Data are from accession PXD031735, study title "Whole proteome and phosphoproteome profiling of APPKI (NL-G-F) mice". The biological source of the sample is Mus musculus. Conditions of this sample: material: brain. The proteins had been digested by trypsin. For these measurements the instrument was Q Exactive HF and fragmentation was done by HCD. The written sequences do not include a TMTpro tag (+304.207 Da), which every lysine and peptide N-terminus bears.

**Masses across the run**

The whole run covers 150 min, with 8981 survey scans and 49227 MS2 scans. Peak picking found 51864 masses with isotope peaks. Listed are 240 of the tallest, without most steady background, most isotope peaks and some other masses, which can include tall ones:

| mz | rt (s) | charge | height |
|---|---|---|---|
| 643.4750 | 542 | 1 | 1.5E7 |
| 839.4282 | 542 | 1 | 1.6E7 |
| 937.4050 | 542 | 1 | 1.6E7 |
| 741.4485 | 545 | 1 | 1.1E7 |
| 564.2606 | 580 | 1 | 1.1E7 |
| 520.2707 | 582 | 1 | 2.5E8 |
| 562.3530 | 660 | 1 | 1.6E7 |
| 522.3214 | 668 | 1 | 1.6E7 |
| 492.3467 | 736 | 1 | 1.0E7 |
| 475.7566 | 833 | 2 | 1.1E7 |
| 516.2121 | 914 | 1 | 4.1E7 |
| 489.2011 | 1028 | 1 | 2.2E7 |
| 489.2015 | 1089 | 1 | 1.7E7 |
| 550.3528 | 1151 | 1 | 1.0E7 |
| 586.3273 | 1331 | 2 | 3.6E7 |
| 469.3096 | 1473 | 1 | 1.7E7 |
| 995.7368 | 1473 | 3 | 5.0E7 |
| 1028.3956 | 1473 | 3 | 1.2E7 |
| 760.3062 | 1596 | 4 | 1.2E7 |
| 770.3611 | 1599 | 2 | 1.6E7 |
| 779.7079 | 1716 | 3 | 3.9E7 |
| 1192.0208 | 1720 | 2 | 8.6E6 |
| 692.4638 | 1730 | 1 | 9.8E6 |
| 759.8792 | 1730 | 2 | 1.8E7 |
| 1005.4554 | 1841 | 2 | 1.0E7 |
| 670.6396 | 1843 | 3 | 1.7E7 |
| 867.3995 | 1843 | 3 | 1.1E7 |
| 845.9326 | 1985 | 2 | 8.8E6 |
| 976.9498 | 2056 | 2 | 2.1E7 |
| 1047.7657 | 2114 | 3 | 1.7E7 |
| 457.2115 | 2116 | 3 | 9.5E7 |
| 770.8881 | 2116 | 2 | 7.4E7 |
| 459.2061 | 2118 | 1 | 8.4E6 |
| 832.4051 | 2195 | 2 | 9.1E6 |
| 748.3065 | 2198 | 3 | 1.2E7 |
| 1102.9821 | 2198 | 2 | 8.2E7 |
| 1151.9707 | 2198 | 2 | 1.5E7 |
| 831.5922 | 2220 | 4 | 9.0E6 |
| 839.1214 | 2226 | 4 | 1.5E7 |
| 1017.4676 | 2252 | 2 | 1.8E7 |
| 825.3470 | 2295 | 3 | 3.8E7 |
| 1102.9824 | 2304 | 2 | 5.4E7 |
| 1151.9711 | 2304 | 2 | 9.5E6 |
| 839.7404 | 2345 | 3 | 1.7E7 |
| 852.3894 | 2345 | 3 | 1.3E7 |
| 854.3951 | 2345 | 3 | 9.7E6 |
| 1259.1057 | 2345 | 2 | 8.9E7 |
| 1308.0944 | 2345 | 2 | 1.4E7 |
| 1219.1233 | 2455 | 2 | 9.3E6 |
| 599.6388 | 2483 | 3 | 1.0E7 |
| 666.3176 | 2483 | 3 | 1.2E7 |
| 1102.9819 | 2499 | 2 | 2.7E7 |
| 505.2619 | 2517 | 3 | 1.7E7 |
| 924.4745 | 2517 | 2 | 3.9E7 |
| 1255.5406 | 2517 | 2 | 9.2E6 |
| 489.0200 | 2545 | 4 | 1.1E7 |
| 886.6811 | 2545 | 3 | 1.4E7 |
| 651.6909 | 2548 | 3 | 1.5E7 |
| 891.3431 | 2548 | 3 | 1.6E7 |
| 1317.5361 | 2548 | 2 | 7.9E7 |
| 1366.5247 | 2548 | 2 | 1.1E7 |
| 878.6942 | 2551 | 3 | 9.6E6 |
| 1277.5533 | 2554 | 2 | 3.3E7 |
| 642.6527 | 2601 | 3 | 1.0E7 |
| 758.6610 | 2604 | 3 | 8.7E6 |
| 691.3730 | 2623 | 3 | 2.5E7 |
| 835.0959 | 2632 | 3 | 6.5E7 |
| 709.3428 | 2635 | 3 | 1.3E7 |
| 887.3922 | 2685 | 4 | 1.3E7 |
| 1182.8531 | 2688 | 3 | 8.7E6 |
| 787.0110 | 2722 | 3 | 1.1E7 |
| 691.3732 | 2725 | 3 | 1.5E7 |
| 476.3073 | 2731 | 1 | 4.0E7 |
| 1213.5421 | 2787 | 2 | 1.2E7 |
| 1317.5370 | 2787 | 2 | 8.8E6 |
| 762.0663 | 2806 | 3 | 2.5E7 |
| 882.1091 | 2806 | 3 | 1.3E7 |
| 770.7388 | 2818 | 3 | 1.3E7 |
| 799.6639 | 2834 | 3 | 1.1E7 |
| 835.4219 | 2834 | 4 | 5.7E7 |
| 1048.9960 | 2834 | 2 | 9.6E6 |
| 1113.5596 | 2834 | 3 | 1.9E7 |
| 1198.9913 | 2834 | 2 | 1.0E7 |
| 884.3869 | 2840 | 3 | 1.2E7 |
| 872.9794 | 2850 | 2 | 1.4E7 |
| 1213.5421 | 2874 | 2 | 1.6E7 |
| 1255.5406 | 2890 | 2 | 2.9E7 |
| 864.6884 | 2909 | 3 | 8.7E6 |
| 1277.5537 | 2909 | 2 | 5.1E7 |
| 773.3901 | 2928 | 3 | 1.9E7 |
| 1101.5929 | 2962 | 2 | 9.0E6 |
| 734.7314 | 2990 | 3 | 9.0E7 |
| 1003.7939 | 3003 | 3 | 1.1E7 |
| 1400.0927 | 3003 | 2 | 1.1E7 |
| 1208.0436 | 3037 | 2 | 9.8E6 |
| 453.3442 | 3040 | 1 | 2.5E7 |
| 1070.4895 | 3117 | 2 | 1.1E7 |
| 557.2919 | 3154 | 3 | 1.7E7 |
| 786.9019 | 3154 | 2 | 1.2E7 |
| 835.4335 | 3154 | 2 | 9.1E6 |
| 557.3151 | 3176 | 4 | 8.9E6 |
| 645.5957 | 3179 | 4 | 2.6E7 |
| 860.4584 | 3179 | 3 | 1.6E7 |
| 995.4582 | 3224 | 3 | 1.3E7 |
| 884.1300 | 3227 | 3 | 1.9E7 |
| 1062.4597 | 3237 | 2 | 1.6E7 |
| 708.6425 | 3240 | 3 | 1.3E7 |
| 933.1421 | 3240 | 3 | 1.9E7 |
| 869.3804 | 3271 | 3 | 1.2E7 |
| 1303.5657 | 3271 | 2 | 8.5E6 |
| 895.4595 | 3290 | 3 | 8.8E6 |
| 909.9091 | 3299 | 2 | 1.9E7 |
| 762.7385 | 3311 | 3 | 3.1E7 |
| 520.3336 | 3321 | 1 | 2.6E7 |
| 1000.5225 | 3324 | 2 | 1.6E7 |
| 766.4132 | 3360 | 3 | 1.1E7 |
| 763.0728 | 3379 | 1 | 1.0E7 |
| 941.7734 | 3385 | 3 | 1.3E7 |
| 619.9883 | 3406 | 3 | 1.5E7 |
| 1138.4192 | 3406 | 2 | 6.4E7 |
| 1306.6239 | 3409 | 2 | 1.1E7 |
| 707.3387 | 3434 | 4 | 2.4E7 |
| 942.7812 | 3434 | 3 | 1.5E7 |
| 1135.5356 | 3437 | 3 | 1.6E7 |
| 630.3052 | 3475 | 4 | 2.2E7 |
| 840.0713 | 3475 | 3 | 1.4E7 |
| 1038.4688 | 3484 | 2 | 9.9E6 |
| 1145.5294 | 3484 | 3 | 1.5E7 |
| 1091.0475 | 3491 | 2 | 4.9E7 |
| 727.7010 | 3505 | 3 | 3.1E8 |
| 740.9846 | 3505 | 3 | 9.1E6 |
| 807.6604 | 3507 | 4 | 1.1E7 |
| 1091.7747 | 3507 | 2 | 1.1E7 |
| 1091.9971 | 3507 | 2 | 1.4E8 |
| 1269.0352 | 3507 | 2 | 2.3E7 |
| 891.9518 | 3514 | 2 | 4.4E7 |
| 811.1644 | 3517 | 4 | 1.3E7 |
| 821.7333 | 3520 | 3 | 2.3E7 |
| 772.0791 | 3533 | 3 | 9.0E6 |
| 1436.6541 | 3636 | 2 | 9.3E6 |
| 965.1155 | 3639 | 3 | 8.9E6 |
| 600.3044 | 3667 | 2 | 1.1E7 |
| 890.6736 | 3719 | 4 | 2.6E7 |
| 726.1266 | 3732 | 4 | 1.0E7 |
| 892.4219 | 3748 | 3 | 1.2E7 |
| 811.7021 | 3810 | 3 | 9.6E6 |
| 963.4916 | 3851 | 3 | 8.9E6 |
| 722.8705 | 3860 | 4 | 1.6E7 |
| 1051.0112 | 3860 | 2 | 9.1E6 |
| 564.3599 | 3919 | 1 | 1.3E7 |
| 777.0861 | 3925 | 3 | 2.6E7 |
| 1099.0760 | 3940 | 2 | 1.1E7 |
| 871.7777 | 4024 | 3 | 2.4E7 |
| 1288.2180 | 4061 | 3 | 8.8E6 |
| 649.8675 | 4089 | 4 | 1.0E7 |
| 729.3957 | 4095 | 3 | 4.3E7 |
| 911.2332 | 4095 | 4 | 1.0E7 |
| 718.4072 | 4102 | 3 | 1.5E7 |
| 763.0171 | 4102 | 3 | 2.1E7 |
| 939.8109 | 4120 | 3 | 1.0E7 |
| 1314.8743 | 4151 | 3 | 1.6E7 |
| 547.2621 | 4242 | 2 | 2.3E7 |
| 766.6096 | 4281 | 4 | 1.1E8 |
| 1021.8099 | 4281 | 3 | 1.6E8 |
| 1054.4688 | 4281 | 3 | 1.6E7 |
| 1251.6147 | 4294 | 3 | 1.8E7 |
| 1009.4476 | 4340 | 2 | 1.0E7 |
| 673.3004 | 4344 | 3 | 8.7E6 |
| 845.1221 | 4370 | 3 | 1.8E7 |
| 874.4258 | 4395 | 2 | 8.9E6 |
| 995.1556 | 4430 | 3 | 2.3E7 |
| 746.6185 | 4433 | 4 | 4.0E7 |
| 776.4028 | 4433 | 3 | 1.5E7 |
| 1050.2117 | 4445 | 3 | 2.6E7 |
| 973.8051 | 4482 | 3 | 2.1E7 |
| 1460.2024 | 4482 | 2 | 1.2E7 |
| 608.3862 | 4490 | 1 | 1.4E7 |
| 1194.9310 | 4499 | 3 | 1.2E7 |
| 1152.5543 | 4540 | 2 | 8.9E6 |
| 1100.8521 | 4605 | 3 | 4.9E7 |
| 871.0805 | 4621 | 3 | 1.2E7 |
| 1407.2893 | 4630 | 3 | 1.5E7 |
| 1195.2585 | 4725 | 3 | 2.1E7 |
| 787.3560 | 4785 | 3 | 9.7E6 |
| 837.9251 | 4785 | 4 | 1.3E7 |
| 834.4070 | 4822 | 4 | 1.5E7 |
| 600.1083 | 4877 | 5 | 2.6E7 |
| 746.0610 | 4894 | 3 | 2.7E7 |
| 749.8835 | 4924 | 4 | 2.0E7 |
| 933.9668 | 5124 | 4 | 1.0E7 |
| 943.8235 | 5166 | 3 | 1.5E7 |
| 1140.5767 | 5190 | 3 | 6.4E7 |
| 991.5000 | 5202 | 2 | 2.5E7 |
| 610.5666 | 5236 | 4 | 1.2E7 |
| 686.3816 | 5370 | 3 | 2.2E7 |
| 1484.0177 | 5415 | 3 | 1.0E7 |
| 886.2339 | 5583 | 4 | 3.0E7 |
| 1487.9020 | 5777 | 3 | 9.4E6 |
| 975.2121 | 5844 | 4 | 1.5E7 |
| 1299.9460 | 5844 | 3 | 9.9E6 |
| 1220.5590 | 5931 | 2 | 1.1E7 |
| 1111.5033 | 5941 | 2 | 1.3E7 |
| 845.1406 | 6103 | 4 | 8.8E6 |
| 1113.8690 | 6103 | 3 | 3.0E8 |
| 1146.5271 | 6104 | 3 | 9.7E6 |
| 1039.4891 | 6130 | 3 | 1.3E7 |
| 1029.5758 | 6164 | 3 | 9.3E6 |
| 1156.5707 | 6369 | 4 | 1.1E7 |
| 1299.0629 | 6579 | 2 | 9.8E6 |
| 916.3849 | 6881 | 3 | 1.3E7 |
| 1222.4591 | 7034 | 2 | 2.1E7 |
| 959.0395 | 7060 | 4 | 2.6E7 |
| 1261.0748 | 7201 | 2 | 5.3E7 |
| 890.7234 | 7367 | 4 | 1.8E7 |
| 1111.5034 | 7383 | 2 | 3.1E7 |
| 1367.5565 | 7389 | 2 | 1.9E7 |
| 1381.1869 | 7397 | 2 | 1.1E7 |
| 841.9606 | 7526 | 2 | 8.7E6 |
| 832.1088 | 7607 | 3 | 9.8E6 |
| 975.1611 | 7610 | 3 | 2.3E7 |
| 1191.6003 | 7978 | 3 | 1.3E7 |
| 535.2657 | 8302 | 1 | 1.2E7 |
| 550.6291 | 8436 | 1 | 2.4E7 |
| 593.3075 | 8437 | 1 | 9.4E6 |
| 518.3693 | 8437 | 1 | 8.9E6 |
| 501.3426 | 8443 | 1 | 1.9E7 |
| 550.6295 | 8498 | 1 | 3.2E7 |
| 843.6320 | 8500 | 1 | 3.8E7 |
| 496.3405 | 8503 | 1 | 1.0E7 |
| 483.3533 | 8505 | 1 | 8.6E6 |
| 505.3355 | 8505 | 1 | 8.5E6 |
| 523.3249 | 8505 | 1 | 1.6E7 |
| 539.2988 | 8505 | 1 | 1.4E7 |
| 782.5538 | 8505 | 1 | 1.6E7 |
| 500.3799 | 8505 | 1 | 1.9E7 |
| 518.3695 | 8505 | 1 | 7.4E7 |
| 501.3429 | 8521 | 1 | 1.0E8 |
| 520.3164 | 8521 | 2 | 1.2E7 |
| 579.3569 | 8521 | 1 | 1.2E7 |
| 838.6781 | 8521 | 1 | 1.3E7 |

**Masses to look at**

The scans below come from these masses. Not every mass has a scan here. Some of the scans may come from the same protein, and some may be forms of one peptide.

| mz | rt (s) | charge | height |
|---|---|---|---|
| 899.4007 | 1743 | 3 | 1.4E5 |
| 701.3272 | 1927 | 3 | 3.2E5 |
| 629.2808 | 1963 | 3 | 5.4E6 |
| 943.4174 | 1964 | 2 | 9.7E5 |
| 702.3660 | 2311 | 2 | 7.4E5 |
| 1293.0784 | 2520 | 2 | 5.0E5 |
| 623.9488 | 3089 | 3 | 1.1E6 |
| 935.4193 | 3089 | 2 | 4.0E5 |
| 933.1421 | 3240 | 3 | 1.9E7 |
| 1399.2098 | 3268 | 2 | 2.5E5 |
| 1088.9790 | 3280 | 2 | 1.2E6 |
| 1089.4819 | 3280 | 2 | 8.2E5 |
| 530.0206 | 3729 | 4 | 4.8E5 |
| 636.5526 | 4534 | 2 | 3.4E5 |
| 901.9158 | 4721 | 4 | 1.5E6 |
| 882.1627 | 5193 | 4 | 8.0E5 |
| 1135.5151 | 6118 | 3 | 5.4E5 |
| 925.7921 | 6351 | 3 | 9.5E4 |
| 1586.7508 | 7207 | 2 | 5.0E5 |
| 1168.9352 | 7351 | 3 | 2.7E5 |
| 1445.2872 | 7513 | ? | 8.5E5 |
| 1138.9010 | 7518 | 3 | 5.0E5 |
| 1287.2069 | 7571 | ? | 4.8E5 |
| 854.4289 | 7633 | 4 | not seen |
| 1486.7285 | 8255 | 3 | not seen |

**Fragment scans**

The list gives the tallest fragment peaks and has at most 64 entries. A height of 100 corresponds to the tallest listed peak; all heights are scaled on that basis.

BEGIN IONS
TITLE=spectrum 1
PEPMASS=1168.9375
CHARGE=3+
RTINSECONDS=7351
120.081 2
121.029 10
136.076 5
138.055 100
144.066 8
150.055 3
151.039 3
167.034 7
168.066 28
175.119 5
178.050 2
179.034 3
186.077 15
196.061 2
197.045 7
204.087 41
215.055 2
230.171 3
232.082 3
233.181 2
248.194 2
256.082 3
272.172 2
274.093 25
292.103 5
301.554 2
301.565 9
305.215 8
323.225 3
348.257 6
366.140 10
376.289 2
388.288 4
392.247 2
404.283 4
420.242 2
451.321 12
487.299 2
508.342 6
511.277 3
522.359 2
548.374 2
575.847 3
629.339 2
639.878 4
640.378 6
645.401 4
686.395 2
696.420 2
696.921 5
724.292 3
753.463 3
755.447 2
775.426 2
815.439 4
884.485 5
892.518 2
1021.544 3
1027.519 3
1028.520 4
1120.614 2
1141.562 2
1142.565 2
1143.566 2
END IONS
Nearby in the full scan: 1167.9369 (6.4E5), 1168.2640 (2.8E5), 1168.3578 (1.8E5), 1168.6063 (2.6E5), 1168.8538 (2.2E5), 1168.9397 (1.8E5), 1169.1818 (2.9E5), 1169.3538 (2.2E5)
Annotation: imm(F) 120.08, cleaved tag 305.22, a1 376.29, b1 404.28, y1 451.32, y2 508.34, b6^2 511.28, b8^2 629.34, y3 645.40, b4 755.45, b5 884.49, b6 1021.54, b7 1120.61
Potential peptides:
1) VFFGEHVHGATINFTM[Oxidation]ENQIHQHGK at M+2: 0.70
2) VFFGEHVHGATIN[Deamidated]FTM[Oxidation]ENQIHQHGK at M+1: 0.05
3) VFFGEHVHGATINFTM[Oxidation]EN[Deamidated]QIHQHGK at M+1: 0.05
A deamidated peptide is hard to tell from a heavier isotope of the unmodified one.
From: Synaptic vesicle glycoprotein 2B (Sv2b, Q8BG39)

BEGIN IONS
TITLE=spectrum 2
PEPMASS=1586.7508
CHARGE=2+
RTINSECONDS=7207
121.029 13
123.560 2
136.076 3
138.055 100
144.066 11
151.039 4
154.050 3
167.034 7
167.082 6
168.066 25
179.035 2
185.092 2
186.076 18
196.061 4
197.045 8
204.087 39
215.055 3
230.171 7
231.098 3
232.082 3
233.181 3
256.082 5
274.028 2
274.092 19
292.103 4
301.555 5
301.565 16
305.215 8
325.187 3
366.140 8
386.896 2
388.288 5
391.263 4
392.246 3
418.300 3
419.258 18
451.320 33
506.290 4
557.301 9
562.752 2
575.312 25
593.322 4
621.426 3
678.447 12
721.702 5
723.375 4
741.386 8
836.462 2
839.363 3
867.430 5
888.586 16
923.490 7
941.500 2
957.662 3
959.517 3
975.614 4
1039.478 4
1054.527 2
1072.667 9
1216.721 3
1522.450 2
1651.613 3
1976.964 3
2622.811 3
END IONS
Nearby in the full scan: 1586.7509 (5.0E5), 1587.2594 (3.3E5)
Annotation: cleaved tag 305.22, int. PLGG 325.19, a1 391.26, b1 419.26, y1 451.32, b2 506.29, b3-H3PO4 575.31, y3 621.43, y4 678.45, b5-H2O 839.36, y6 888.59, b7-H3PO4 959.52, y7 975.61, b7-H2O 1039.48, y8 1072.67, y10 1216.72
Potential peptides:
1) NSS[Phospho]PSISPNTSFAS[Phospho]DGSPSPLGGIK: 0.30
2) NSSPS[Phospho]ISPNTSFAS[Phospho]DGSPSPLGGIK: 0.20
3) NSS[Phospho]PSISPNTS[Phospho]FASDGSPSPLGGIK: 0.10
4) NSSPS[Phospho]ISPNTS[Phospho]FASDGSPSPLGGIK: 0.05
Localization is not certain.
From: 5'-3' exoribonuclease 2 (Xrn2, Q9DBR1), if the peptide is right

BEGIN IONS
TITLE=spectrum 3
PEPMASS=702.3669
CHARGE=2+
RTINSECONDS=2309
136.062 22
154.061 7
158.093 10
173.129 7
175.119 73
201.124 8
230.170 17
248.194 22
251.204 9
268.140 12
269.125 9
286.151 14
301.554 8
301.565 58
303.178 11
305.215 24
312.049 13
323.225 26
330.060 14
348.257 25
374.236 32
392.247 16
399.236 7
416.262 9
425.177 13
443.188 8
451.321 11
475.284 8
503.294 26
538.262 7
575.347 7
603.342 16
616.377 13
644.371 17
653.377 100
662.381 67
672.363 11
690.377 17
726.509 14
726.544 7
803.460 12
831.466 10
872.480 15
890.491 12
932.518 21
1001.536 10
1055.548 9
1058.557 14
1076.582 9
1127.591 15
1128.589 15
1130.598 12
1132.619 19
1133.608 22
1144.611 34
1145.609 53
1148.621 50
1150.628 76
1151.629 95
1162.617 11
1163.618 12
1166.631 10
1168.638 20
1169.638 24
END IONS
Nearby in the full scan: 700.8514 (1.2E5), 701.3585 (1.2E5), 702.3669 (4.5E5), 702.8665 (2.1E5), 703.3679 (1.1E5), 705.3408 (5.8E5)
Annotation: y1-NH3 158.09, y1 175.12, y2-NH3 286.15, y2 303.18, cleaved tag 305.22, y3-NH3 399.24, y3 416.26, b2-H3PO4 475.28, y4 503.29, b3-H3PO4 603.34, y5 616.38, precursor-H3PO4^2 653.38, b4-H3PO4 690.38, b5-H3PO4 803.46, y7 831.47, b6-H3PO4 890.49, y8 932.52
Potential peptides:
1) S[Phospho]TQSLSLQR: 0.80
2) ST[Phospho]QSLSLQR: 0.20
Localization is not certain.
From: Uncharacterized protein C11orf96 homolog (Ag2, Q3UPL5)

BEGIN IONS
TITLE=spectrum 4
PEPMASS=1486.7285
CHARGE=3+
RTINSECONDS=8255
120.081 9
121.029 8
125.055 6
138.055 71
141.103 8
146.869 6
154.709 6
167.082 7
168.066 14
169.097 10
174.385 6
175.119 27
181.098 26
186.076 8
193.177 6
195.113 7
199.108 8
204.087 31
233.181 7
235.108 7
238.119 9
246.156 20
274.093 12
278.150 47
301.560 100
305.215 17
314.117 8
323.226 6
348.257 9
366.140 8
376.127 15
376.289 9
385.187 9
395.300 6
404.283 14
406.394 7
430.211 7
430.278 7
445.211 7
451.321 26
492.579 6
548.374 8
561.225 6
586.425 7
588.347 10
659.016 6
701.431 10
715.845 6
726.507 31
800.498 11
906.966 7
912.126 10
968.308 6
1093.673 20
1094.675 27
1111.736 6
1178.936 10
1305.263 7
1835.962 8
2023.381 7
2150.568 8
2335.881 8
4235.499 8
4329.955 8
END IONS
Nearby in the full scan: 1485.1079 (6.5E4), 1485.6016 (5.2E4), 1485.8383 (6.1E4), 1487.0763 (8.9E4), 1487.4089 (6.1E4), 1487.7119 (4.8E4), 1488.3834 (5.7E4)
Annotation: none made
Potential peptides: no reliable match

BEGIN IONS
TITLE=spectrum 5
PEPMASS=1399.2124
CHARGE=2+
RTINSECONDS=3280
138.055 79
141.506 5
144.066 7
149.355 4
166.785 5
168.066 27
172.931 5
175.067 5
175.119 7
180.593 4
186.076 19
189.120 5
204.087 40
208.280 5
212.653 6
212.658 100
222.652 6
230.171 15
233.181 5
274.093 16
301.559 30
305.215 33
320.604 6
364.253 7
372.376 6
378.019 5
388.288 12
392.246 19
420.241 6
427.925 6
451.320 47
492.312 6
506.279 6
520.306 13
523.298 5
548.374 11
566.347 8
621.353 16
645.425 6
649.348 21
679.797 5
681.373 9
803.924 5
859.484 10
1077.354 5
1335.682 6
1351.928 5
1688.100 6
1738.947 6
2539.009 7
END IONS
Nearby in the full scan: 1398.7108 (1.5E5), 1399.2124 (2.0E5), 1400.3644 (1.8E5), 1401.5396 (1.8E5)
Annotation: cleaved tag 305.22, a1 364.25, b1 392.25, y1 451.32, a2 492.31, b2 520.31, y2 566.35, a3 621.35, b3 649.35, y3 681.37, b5 859.48
Potential peptides:
1) SQEPIS[Phospho]NDQKVSDDDK: 0.70
2) SQEPISNDQKVS[Phospho]DDDK: 0.20
Localization is not certain.
From: Protein LYRIC (Mtdh, Q80WJ7)

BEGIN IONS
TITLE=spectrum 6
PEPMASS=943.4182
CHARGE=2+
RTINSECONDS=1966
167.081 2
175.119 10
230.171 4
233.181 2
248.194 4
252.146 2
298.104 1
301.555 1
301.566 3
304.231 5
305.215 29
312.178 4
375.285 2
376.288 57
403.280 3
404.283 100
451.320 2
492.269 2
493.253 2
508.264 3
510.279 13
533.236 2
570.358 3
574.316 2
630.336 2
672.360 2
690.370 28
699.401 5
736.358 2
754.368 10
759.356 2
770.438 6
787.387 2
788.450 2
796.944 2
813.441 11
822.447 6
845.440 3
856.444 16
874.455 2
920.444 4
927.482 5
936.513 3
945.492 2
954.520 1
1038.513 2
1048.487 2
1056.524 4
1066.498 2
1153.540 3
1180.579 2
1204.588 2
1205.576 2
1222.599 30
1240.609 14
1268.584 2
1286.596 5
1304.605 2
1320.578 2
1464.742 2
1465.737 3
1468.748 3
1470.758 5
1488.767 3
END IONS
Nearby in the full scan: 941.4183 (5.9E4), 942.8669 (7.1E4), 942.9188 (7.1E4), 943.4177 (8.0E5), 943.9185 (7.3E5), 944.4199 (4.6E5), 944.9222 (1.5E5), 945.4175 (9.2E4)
Annotation: y1 175.12, cleaved tag 305.22, y2 312.18, a1 376.29, b1 404.28, y4-H2O 492.27, y4-NH3 493.25, y4 510.28, b3-H3PO4 570.36, y6-CH4SO 690.37, b4-H3PO4 699.40, y6-H2O 736.36, y6 754.37, b5-H3PO4 770.44, y8-H3PO4 920.44
Potential peptides:
1) VPS[Phospho]EAPS[Phospho]PM[Oxidation]PTHR: 0.99
From: Sodium-dependent neutral amino acid transporter SLC6A17 (Slc6a17, Q8BJI1)

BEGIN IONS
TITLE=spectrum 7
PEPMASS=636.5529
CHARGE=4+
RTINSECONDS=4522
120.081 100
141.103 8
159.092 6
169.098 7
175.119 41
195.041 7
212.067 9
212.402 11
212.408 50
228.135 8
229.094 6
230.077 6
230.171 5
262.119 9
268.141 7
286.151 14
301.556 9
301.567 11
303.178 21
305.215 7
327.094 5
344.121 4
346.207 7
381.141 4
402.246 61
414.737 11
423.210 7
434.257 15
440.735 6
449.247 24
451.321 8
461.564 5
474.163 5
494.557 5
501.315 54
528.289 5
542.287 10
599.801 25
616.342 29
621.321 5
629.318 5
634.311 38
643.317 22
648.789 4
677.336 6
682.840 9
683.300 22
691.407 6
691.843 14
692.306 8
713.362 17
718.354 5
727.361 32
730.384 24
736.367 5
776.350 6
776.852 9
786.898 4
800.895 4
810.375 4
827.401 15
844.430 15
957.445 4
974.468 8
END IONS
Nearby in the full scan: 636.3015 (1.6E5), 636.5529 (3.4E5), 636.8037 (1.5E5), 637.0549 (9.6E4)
Annotation: imm(F) 120.08, int. PA-CO 141.10, imm(W) 159.09, int. PA 169.10, y1 175.12, int. VQ 228.14, int. NN 229.09, int. ND 230.08, int. FN 262.12, y2-NH3 286.15, y2 303.18, cleaved tag 305.22, int. NND 344.12, b3^2 346.21, y3 402.25, b4^2 414.74, b1 434.26, b5-H3PO4^2 449.25, y4 501.32, b6-H3PO4^2 542.29, b7-H3PO4^2 599.80, y5 616.34, b8-H3PO4^2 643.32, b7^2 648.79, b8-H2O^2 683.30, b3 691.41, b9-H3PO4^2 691.84, b8^2 692.31, y6-NH3 713.36, b10-H3PO4^2 727.36, y6 730.38, b10^2 776.35, b10^2 iso1 776.85, b11-H3PO4^2 800.90, y7-NH3 827.40, y7 844.43, y8-NH3 974.47
Potential peptides:
1) ETRHS[Phospho]WDSPAFNNDVVQR at M+1: 0.99
From: IQ motif and SEC7 domain-containing protein 2 (Iqsec2, Q5DU25)

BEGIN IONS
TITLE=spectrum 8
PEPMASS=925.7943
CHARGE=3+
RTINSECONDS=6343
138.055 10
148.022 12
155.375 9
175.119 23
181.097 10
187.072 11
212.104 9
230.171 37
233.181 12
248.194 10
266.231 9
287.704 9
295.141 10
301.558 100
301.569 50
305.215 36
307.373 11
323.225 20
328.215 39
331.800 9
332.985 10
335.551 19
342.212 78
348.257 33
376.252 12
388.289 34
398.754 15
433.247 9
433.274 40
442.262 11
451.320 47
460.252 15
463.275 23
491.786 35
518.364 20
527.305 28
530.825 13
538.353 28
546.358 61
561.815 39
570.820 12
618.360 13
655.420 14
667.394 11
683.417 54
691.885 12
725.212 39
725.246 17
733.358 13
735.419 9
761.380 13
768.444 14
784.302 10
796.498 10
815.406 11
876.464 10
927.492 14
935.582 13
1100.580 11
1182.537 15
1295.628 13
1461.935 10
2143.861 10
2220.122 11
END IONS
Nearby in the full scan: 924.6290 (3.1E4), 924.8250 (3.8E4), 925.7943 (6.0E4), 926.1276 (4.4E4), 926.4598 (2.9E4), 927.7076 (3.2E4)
Annotation: int. EG 187.07, cleaved tag 305.22, b3^2 342.21, b4^2 398.75, b1 433.27, y1 451.32, b5^2 463.28, b6^2 491.79, a2 518.36, b7^2 527.31, y2 538.35, b2 546.36, b8-H2O^2 561.82, b8^2 570.82, b9-H2O^2 618.36, a3 655.42, y3 667.39, b3 683.42, b10^2 691.89, y4 768.44, b4 796.50, y8-H3PO4 1182.54, y9-H3PO4 1295.63
Potential peptides:
1) QLHIEGASLELS[Phospho]DDDTESK: 0.90
From: Myosin-10 (Myh10, Q61879)

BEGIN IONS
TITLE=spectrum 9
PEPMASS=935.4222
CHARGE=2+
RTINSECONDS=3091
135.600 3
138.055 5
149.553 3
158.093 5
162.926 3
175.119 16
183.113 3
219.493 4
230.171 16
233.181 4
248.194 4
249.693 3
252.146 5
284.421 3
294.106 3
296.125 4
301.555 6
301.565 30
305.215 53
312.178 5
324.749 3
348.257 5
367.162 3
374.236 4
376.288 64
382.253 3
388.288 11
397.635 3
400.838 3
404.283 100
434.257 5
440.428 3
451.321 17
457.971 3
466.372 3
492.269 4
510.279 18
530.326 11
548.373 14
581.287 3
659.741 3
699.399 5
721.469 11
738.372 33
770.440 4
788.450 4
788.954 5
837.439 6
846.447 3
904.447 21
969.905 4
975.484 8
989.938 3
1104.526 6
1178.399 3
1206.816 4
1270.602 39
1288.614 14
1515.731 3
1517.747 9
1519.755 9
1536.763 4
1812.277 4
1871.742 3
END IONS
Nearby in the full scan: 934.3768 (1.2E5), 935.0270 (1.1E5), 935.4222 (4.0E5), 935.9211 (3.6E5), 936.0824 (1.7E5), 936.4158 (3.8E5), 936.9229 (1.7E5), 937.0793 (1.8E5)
Relative to scan 6, this peptide measures about 15.99 Da lighter. Recurring here: that scan's b1, y1, y2 and y4. Moved by the same mass: that scan's y6 to 738.37.
Annotation: y1-NH3 158.09, y1 175.12, cleaved tag 305.22, y2 312.18, a1 376.29, b1 404.28, y4-H2O 492.27, y4 510.28, b4-H3PO4 699.40, y6 738.37, b5-H3PO4 770.44, y8-H3PO4 904.45, y9-H3PO4 975.48, y10-H3PO4 1104.53
Potential peptides:
1) VPS[Phospho]EAPS[Phospho]PMPTHR: 0.99
From: Sodium-dependent neutral amino acid transporter SLC6A17 (Slc6a17, Q8BJI1)

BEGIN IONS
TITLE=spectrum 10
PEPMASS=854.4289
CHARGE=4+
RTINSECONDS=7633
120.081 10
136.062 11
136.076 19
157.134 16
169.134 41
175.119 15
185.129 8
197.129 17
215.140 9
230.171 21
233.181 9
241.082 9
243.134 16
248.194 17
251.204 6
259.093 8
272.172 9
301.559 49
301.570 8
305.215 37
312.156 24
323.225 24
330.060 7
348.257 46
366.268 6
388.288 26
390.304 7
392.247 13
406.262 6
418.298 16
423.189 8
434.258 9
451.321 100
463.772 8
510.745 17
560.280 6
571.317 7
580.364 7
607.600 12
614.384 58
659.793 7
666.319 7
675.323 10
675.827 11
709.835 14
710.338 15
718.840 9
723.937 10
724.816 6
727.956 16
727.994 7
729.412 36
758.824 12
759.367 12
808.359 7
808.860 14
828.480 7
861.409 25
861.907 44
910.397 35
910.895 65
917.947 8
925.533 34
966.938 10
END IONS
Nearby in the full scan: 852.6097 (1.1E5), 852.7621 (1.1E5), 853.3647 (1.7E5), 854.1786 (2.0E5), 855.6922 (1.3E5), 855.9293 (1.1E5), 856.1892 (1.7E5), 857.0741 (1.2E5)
Annotation: imm(Y) 136.08, cleaved tag 305.22, int. PVD 312.16, a1 406.26, b1 434.26, y1 451.32, b6-H3PO4^2 510.75, b7-H3PO4^2 560.28, b2 571.32, y2 614.38, b8^2 659.79, b9-H3PO4^2 675.32, b9-H3PO4^2 iso1 675.83, b10-H3PO4^2 718.84, y3 729.41, b10-H2O^2 758.82, b11-H2O^2 808.36, b11-H2O^2 iso1 808.86, y4 828.48, b13-H3PO4^2 861.41, b13-H3PO4^2 iso1 861.91, b13^2 910.40, b13^2 iso1 910.90, b14-H3PO4^2 917.95, y5 925.53, b14^2 966.94
Potential peptides:
1) EHS[Phospho]NEHVTESVADLLALEEPVDYK at M+2: 0.99
From: Sodium-dependent neutral amino acid transporter SLC6A17 (Slc6a17, Q8BJI1)

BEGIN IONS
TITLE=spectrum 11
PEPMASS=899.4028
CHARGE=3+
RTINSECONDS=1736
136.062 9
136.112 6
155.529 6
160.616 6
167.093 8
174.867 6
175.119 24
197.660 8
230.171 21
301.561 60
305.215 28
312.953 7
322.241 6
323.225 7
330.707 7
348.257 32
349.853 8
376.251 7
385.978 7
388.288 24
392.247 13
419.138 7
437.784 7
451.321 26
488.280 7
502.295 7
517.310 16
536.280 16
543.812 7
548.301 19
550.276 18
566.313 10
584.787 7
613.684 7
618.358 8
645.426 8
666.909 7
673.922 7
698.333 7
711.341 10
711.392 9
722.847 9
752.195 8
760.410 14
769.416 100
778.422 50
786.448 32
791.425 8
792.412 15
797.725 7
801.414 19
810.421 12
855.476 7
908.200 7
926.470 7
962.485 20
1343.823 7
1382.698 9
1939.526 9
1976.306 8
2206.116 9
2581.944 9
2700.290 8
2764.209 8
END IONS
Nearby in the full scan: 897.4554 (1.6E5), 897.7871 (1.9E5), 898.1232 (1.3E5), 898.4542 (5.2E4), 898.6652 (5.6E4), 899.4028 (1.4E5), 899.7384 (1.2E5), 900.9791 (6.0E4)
Annotation: y1 175.12, cleaved tag 305.22, b1 392.25, y4 517.31, b3-H2O 548.30, b10^2 550.28, b3 566.31, b11-H3PO4^2 584.79, y5 618.36, y7-NH3 769.42, y7 786.45, b6 791.43, y8-H3PO4 855.48, b9 962.49
Potential peptides:
1) SSSPGAGGGHS[Phospho]TSTSTS[Phospho]PATTLQR: 0.60
From: IQ motif and SEC7 domain-containing protein 2 (Iqsec2, Q5DU25), if the peptide is right

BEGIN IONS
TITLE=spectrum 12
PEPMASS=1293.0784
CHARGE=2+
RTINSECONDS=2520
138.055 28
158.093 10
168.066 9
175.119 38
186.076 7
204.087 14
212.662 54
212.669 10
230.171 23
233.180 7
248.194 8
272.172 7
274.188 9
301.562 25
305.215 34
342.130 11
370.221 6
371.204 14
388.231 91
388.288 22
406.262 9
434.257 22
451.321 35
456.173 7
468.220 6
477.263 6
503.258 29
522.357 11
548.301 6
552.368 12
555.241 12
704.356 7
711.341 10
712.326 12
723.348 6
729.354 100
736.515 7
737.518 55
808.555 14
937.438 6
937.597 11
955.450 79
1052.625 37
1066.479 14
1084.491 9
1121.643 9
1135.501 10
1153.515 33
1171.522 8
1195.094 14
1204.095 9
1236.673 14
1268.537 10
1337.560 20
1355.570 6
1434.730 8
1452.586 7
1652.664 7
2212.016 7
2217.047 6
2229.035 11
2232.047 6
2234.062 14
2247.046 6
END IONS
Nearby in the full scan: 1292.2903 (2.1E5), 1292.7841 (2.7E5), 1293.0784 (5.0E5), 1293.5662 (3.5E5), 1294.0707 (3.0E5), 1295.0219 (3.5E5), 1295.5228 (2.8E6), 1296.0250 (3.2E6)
Annotation: y1-NH3 158.09, y1 175.12, y2 274.19, cleaved tag 305.22, int. PED 342.13, y3-H2O 370.22, y3-NH3 371.20, y3 388.23, int. PEDN 456.17, y4 503.26, int. PEDNV 555.24, y6-H2O 711.34, y6-NH3 712.33, y6 729.35, b1 737.52, b2 808.56, y8-H2O 937.44, b3 937.60, y8 955.45, b4 1052.63, y9-H2O 1066.48, y9 1084.49, b5-H3PO4 1121.64, y10-H3PO4 1153.52, b6-H3PO4 1236.67, y11-H3PO4 1268.54
Potential peptides:
1) KAEDS[Phospho]DS[Phospho]EPEPEDNVR: 0.90
From: 5'-3' exoribonuclease 2 (Xrn2, Q9DBR1)

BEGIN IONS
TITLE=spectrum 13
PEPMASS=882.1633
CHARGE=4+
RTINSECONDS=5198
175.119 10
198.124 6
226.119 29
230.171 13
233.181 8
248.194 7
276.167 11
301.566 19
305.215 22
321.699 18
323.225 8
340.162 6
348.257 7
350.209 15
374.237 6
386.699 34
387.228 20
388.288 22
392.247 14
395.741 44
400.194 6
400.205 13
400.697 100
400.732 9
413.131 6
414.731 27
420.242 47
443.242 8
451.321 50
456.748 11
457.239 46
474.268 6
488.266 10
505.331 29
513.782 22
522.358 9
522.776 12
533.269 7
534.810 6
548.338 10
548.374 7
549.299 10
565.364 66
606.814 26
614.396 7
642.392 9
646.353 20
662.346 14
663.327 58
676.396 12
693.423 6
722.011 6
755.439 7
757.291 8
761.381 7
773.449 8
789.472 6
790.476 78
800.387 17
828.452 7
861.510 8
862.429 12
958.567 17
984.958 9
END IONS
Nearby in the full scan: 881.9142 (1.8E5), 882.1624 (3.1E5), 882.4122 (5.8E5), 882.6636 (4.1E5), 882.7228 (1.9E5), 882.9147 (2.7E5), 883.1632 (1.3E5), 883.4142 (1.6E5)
Annotation: int. QP-CO 198.12, int. QP 226.12, cleaved tag 305.22, int. PQN 340.16, y4-NH3^2 387.23, a1 392.25, y4^2 395.74, b5^2 400.70, b1 420.24, y1 451.32, b6^2 457.24, b7^2 513.78, y2-NH3 548.34, b8^2 549.30, y2 565.36, b9^2 606.81, b4 663.33, y3-NH3 676.40, y3 693.42, y4-NH3 773.45, y4 790.48, b5 800.39, y5 861.51, y6 958.57
Potential peptides:
1) N[Deamidated]GADHLLADAY[Phospho]SGHDGSPEM[Oxidation]QPAPQNK: 0.90
From: NMDA receptor synaptonuclear signaling and neuronal migration factor (Nsmf, Q99NF2)

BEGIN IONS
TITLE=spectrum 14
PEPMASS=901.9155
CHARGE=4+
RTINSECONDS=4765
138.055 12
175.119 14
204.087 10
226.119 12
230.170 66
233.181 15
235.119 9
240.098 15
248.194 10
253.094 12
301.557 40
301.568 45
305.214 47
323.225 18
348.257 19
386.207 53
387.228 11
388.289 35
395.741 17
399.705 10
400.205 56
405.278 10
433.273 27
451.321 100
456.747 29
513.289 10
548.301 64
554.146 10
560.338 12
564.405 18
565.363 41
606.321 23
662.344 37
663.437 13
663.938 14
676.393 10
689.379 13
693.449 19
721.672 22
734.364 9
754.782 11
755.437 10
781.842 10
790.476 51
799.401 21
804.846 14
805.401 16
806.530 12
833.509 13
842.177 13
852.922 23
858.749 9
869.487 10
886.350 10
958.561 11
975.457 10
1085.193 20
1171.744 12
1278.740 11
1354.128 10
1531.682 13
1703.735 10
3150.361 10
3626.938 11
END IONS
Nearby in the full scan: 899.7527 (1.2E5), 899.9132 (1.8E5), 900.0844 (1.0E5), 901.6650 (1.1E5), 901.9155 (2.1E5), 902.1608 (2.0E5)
Compared with scan 13, the neutral mass is about 79.01 Da heavier. Shared peaks include that scan's y1, y2, y4, y4^2 and y6.
Annotation: cleaved tag 305.21, y4-NH3^2 387.23, y4^2 395.74, b5^2 400.21, y1 451.32, b6^2 456.75, b7^2 513.29, y2 565.36, b9^2 606.32, b4 662.34, y3-NH3 676.39, y4 790.48, b5 799.40, y6 958.56
Potential peptides:
1) NGADHLLADAYS[Phospho]GHDGS[Phospho]PEM[Oxidation]QPAPQNK: 0.50
2) NGADHLLADAY[Phospho]SGHDGS[Phospho]PEM[Oxidation]QPAPQNK: 0.30
3) NGADHLLADAY[Phospho]S[Phospho]GHDGSPEM[Oxidation]QPAPQNK: 0.10
Localization is not certain.
From: NMDA receptor synaptonuclear signaling and neuronal migration factor (Nsmf, Q99NF2)

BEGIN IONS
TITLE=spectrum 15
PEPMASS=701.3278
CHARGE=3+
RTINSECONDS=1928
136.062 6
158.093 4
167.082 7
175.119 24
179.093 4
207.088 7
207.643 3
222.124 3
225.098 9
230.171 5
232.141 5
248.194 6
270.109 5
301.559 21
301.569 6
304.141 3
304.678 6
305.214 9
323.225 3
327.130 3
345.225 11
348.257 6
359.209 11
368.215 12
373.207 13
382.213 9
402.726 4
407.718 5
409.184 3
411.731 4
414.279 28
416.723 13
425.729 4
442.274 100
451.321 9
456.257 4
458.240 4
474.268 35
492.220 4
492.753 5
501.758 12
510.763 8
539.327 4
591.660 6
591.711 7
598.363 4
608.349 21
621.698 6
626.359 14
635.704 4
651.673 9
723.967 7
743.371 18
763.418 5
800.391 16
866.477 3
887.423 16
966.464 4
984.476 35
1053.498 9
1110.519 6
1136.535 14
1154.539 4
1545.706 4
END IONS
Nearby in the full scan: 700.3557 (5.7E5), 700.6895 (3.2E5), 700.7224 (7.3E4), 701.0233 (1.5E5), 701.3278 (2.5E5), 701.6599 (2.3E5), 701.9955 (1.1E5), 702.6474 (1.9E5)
Annotation: y1-NH3 158.09, y1 175.12, int. SH-H2O 207.09, int. SH 225.10, int. PGD 270.11, b3-H2O^2 304.68, cleaved tag 305.21, int. GPGD 327.13, y3 345.23, b4-H2O^2 373.21, b4^2 382.21, int. PSHS 409.18, a1 414.28, b5-H2O^2 416.72, b5^2 425.73, b1 442.27, y4-H2O 456.26, y4 474.27, b7-H3PO4^2 510.76, b2 539.33, a3 598.36, b3-H2O 608.35, b3 626.36, y7 743.37, b4 763.42, y8 800.39, y9 887.42, y10-H2O 966.46, y10 984.48, y11-H3PO4 1053.50, y12-H3PO4 1154.54
Potential peptides:
1) HPSHSTS[Phospho]PSGPGDEVAR: 0.95
From: Arfaptin-2 (Arfip2, Q8K221)

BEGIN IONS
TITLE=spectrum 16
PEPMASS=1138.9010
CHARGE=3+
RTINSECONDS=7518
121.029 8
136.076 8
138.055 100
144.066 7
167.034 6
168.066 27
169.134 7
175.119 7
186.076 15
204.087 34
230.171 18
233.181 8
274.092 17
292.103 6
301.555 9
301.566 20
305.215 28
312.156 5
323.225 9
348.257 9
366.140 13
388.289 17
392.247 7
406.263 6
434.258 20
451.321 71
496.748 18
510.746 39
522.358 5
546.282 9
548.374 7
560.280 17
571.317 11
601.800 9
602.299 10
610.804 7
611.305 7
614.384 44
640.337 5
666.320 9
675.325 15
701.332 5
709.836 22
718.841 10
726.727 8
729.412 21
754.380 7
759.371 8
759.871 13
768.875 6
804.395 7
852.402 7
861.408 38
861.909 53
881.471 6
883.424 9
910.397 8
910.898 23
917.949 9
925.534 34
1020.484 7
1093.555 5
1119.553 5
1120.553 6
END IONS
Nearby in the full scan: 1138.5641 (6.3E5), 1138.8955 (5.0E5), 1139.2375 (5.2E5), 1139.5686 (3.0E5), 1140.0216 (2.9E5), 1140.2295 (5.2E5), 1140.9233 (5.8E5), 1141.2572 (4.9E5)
Annotation: imm(Y) 136.08, cleaved tag 305.22, int. PVD 312.16, a1 406.26, b1 434.26, y1 451.32, b6-H3PO4^2 510.75, b7-H3PO4^2 560.28, b2 571.32, b8-H3PO4^2 610.80, b8-H3PO4^2 iso1 611.31, y2 614.38, b3-H3PO4 640.34, b9-H3PO4^2 675.33, b10-H3PO4^2 718.84, y3 729.41, b4-H3PO4 754.38, b13-H3PO4^2 861.41, b13-H3PO4^2 iso1 861.91, b5-H3PO4 883.42, b13^2 910.40, b13^2 iso1 910.90, b14-H3PO4^2 917.95, y5 925.53, b6-H3PO4 1020.48, b7-H3PO4 1119.55, b7-H3PO4 iso1 1120.55
Potential peptides:
1) EHS[Phospho]NEHVTESVADLLALEEPVDYK at M+2: 0.99
From: Sodium-dependent neutral amino acid transporter SLC6A17 (Slc6a17, Q8BJI1)

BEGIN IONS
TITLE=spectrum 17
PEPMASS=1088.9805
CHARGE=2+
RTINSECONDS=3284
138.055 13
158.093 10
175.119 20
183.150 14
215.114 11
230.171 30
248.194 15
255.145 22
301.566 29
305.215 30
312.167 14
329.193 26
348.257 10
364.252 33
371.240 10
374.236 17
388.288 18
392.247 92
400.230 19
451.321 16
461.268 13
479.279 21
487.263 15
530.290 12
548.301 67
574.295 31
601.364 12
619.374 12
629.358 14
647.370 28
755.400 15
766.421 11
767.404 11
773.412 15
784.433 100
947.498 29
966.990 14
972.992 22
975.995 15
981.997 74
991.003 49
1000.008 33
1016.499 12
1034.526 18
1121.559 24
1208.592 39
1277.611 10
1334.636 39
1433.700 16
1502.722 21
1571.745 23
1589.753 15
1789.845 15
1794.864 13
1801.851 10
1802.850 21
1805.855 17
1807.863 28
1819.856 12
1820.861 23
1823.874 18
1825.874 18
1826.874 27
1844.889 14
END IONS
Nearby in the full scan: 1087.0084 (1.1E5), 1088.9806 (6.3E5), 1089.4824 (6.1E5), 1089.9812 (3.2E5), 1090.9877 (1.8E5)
Annotation: y1-NH3 158.09, y1 175.12, y2-NH3 255.15, cleaved tag 305.22, y3-NH3 312.17, y3 329.19, a1 364.25, b1 392.25, y4 400.23, b2-H2O 461.27, b2 479.28, y5 487.26, b3-H3PO4 548.30, y6 574.30, b4-H3PO4 647.37, y8-H2O 766.42, y8-NH3 767.40, y8 784.43, y9 947.50, y10 1034.53, y11 1121.56, y12 1208.59, y13-H3PO4 1277.61, y14-H3PO4 1334.64, y15-H3PO4 1433.70
Potential peptides:
1) SSS[Phospho]VGS[Phospho]SSSYPISSAGPR: 0.90
From: Isoform PLEC-0,1C of Plectin (Plec, Q9QXS1-6) (or a close relative)

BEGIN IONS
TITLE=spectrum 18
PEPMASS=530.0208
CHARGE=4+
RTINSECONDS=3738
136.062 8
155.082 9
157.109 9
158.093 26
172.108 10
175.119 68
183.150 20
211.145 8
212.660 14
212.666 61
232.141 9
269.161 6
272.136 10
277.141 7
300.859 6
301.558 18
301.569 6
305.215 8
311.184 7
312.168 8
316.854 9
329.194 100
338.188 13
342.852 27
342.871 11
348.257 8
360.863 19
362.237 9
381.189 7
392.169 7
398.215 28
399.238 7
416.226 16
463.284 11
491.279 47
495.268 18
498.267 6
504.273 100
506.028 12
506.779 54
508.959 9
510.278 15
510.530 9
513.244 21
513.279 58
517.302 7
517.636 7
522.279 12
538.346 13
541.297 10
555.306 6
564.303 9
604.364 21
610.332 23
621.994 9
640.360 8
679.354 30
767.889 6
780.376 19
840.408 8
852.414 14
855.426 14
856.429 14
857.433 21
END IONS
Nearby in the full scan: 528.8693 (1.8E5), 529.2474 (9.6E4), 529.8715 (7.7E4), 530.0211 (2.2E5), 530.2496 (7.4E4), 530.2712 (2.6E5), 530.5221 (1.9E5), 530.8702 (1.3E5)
Annotation: int. PG 155.08, y1-H2O 157.11, y1-NH3 158.09, y1 175.12, int. PL-CO 183.15, int. PL 211.15, y2 232.14, int. RD 272.14, cleaved tag 305.22, y3-H2O 311.18, y3-NH3 312.17, y3 329.19, b6^3 338.19, b1 362.24, y4-H3PO4 398.22, a2 463.28, b2 491.28, b6-NH3^2 498.27, y10-H3PO4^2 504.27, b6^2 506.78, y5-H3PO4 513.24, int. LHRD 522.28, b12^3 541.30, b7^2 555.31, b3 604.36, int. PLGARD 610.33, b9^2 640.36
Potential peptides:
1) GELHRDPLGARDS[Phospho]PGR: 0.99
From: IQ motif and SEC7 domain-containing protein 2 (Iqsec2, Q5DU25)

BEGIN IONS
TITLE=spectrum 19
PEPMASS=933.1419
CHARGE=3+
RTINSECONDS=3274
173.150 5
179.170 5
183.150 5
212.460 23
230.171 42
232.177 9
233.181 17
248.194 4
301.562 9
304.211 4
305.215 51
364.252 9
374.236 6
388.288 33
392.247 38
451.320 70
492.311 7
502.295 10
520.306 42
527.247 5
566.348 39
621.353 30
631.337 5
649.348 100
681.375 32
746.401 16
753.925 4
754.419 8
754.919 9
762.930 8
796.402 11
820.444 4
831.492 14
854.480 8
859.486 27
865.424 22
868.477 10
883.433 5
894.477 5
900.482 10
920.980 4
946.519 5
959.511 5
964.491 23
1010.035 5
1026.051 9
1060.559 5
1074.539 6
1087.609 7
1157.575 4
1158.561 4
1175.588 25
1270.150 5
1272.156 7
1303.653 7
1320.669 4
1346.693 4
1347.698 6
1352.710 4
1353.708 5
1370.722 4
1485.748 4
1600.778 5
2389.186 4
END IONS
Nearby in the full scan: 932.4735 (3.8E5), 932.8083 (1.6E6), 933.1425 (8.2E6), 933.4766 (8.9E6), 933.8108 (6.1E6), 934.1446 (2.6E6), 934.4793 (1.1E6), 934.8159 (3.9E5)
Annotation: cleaved tag 305.22, a1 364.25, b1 392.25, y1 451.32, a2 492.31, b2-H2O 502.30, b2 520.31, int. PISND 527.25, y2 566.35, a3 621.35, b3-H2O 631.34, b3 649.35, y3 681.38, b4 746.40, y8-H3PO4^2 762.93, y4 796.40, y9-H3PO4^2 820.44, a5 831.49, b5 859.49, y5-H3PO4 865.42, b10^2 868.48, precursor-H3PO4^3 900.48, y11-H3PO4^2 920.98, b6 946.52, y6-H3PO4 964.49, b13-H3PO4^2 1010.04, y13-H3PO4^2 1026.05, b7 1060.56, b8-H2O 1157.58, b8-NH3 1158.56, b8 1175.59, b9 1303.65
Potential peptides:
1) SQEPISNDQKVS[Phospho]DDDK: 0.99
From: Protein LYRIC (Mtdh, Q80WJ7)

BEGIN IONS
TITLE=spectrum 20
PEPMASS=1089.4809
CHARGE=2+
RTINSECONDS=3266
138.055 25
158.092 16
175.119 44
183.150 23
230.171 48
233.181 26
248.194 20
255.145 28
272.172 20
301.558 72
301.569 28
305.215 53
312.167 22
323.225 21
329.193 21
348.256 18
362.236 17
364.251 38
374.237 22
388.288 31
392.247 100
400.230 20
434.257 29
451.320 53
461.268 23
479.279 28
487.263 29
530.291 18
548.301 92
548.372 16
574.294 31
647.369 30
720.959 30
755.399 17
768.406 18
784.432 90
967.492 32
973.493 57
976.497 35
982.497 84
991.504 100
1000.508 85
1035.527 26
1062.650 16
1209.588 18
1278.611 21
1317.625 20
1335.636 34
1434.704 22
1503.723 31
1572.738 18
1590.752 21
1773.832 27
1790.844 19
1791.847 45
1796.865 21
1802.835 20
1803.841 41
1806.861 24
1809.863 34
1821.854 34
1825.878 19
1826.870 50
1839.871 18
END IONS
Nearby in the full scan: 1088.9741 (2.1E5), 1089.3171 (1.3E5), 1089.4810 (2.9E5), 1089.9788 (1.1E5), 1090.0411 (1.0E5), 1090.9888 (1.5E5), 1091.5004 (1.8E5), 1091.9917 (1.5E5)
Annotation: y1-NH3 158.09, y1 175.12, y2-NH3 255.15, y2 272.17, cleaved tag 305.22, y3-NH3 312.17, y3 329.19, a1 364.25, b1 392.25, y4 400.23, b2-H2O 461.27, b2 479.28, y5 487.26, b3-H3PO4 548.30, y6 574.29, b4-H3PO4 647.37, y8 784.43
Potential peptides:
1) SSS[Phospho]VGS[Phospho]SSSYPISSAGPR at M+1: 0.20
2) SSS[Phospho]VGSS[Phospho]SSYPISSAGPR at M+1: 0.15
3) SSS[Phospho]VGSSS[Phospho]SYPISSAGPR at M+1: 0.15
4) SSS[Phospho]VGSSSSY[Phospho]PISSAGPR at M+1: 0.15
Localization is not certain.
From: Isoform PLEC-0,1C of Plectin (Plec, Q9QXS1-6) (or a close relative), if the peptide is right

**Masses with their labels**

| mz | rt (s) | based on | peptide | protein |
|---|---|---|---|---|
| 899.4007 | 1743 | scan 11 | SSSPGAGGGHS[Phospho]TSTSTS[Phospho]PATTLQR (uncertain) | Iqsec2, if the peptide is right |
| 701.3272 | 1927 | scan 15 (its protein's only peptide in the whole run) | HPSHSTS[Phospho]PSGPGDEVAR | Arfip2 (rests on one peptide) |
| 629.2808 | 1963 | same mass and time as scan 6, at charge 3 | VPS[Phospho]EAPS[Phospho]PM[Oxidation]PTHR | Slc6a17 |
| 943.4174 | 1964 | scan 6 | VPS[Phospho]EAPS[Phospho]PM[Oxidation]PTHR | Slc6a17 |
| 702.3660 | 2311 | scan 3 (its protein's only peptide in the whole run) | S[Phospho]TQSLSLQR (site uncertain) | Ag2 (rests on one peptide) |
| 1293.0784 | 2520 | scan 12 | KAEDS[Phospho]DS[Phospho]EPEPEDNVR | Xrn2 |
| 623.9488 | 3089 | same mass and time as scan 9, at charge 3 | VPS[Phospho]EAPS[Phospho]PMPTHR | Slc6a17 |
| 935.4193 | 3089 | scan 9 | VPS[Phospho]EAPS[Phospho]PMPTHR | Slc6a17 |
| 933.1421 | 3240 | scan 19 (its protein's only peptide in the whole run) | SQEPISNDQKVS[Phospho]DDDK | Mtdh (rests on one peptide) |
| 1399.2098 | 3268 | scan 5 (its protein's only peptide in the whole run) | SQEPIS[Phospho]NDQKVSDDDK (site uncertain) | Mtdh (rests on one peptide) |
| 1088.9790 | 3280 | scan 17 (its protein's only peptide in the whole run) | SSS[Phospho]VGS[Phospho]SSSYPISSAGPR | Plec (or a close relative) (rests on one peptide) |
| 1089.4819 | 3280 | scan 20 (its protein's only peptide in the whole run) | SSS[Phospho]VGS[Phospho]SSSYPISSAGPR at M+1 (only a guess) | Plec (or a close relative), if the peptide is right (rests on one peptide) |
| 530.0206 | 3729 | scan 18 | GELHRDPLGARDS[Phospho]PGR | Iqsec2 |
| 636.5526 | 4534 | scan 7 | ETRHS[Phospho]WDSPAFNNDVVQR at M+1 | Iqsec2 |
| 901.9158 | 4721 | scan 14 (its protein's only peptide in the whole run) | NGADHLLADAYS[Phospho]GHDGS[Phospho]PEM[Oxidation]QPAPQNK (site uncertain) | Nsmf (rests on one peptide) |
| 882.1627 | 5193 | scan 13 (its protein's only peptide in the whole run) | N[Deamidated]GADHLLADAY[Phospho]SGHDGSPEM[Oxidation]QPAPQNK | Nsmf (rests on one peptide) |
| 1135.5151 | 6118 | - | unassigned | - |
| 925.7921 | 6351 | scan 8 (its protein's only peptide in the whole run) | QLHIEGASLELS[Phospho]DDDTESK | Myh10 (rests on one peptide) |
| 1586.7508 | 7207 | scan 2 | NSS[Phospho]PSISPNTSFAS[Phospho]DGSPSPLGGIK (only a guess) | Xrn2, if the peptide is right |
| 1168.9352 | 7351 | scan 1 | VFFGEHVHGATINFTM[Oxidation]ENQIHQHGK at M+2 (uncertain) | Sv2b |
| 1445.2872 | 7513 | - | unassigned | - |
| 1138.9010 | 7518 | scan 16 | EHS[Phospho]NEHVTESVADLLALEEPVDYK at M+2 | Slc6a17 |
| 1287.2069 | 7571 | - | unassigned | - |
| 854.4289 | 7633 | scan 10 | EHS[Phospho]NEHVTESVADLLALEEPVDYK at M+2 | Slc6a17 |
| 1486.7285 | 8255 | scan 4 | unassigned | - |

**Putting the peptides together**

- Scans 6, 9, 10 and 16: 2 peptides of Sodium-dependent neutral amino acid transporter SLC6A17 (Slc6a17, Q8BJI1). These scans cover residues 11-34 and 680-692 of its 727 residues.
- Scans 7 and 18: 2 peptides of IQ motif and SEC7 domain-containing protein 2 (Iqsec2, Q5DU25). These scans cover residues 70-85 and 727-744 of its 1478 residues. Scan 11 may belong here too.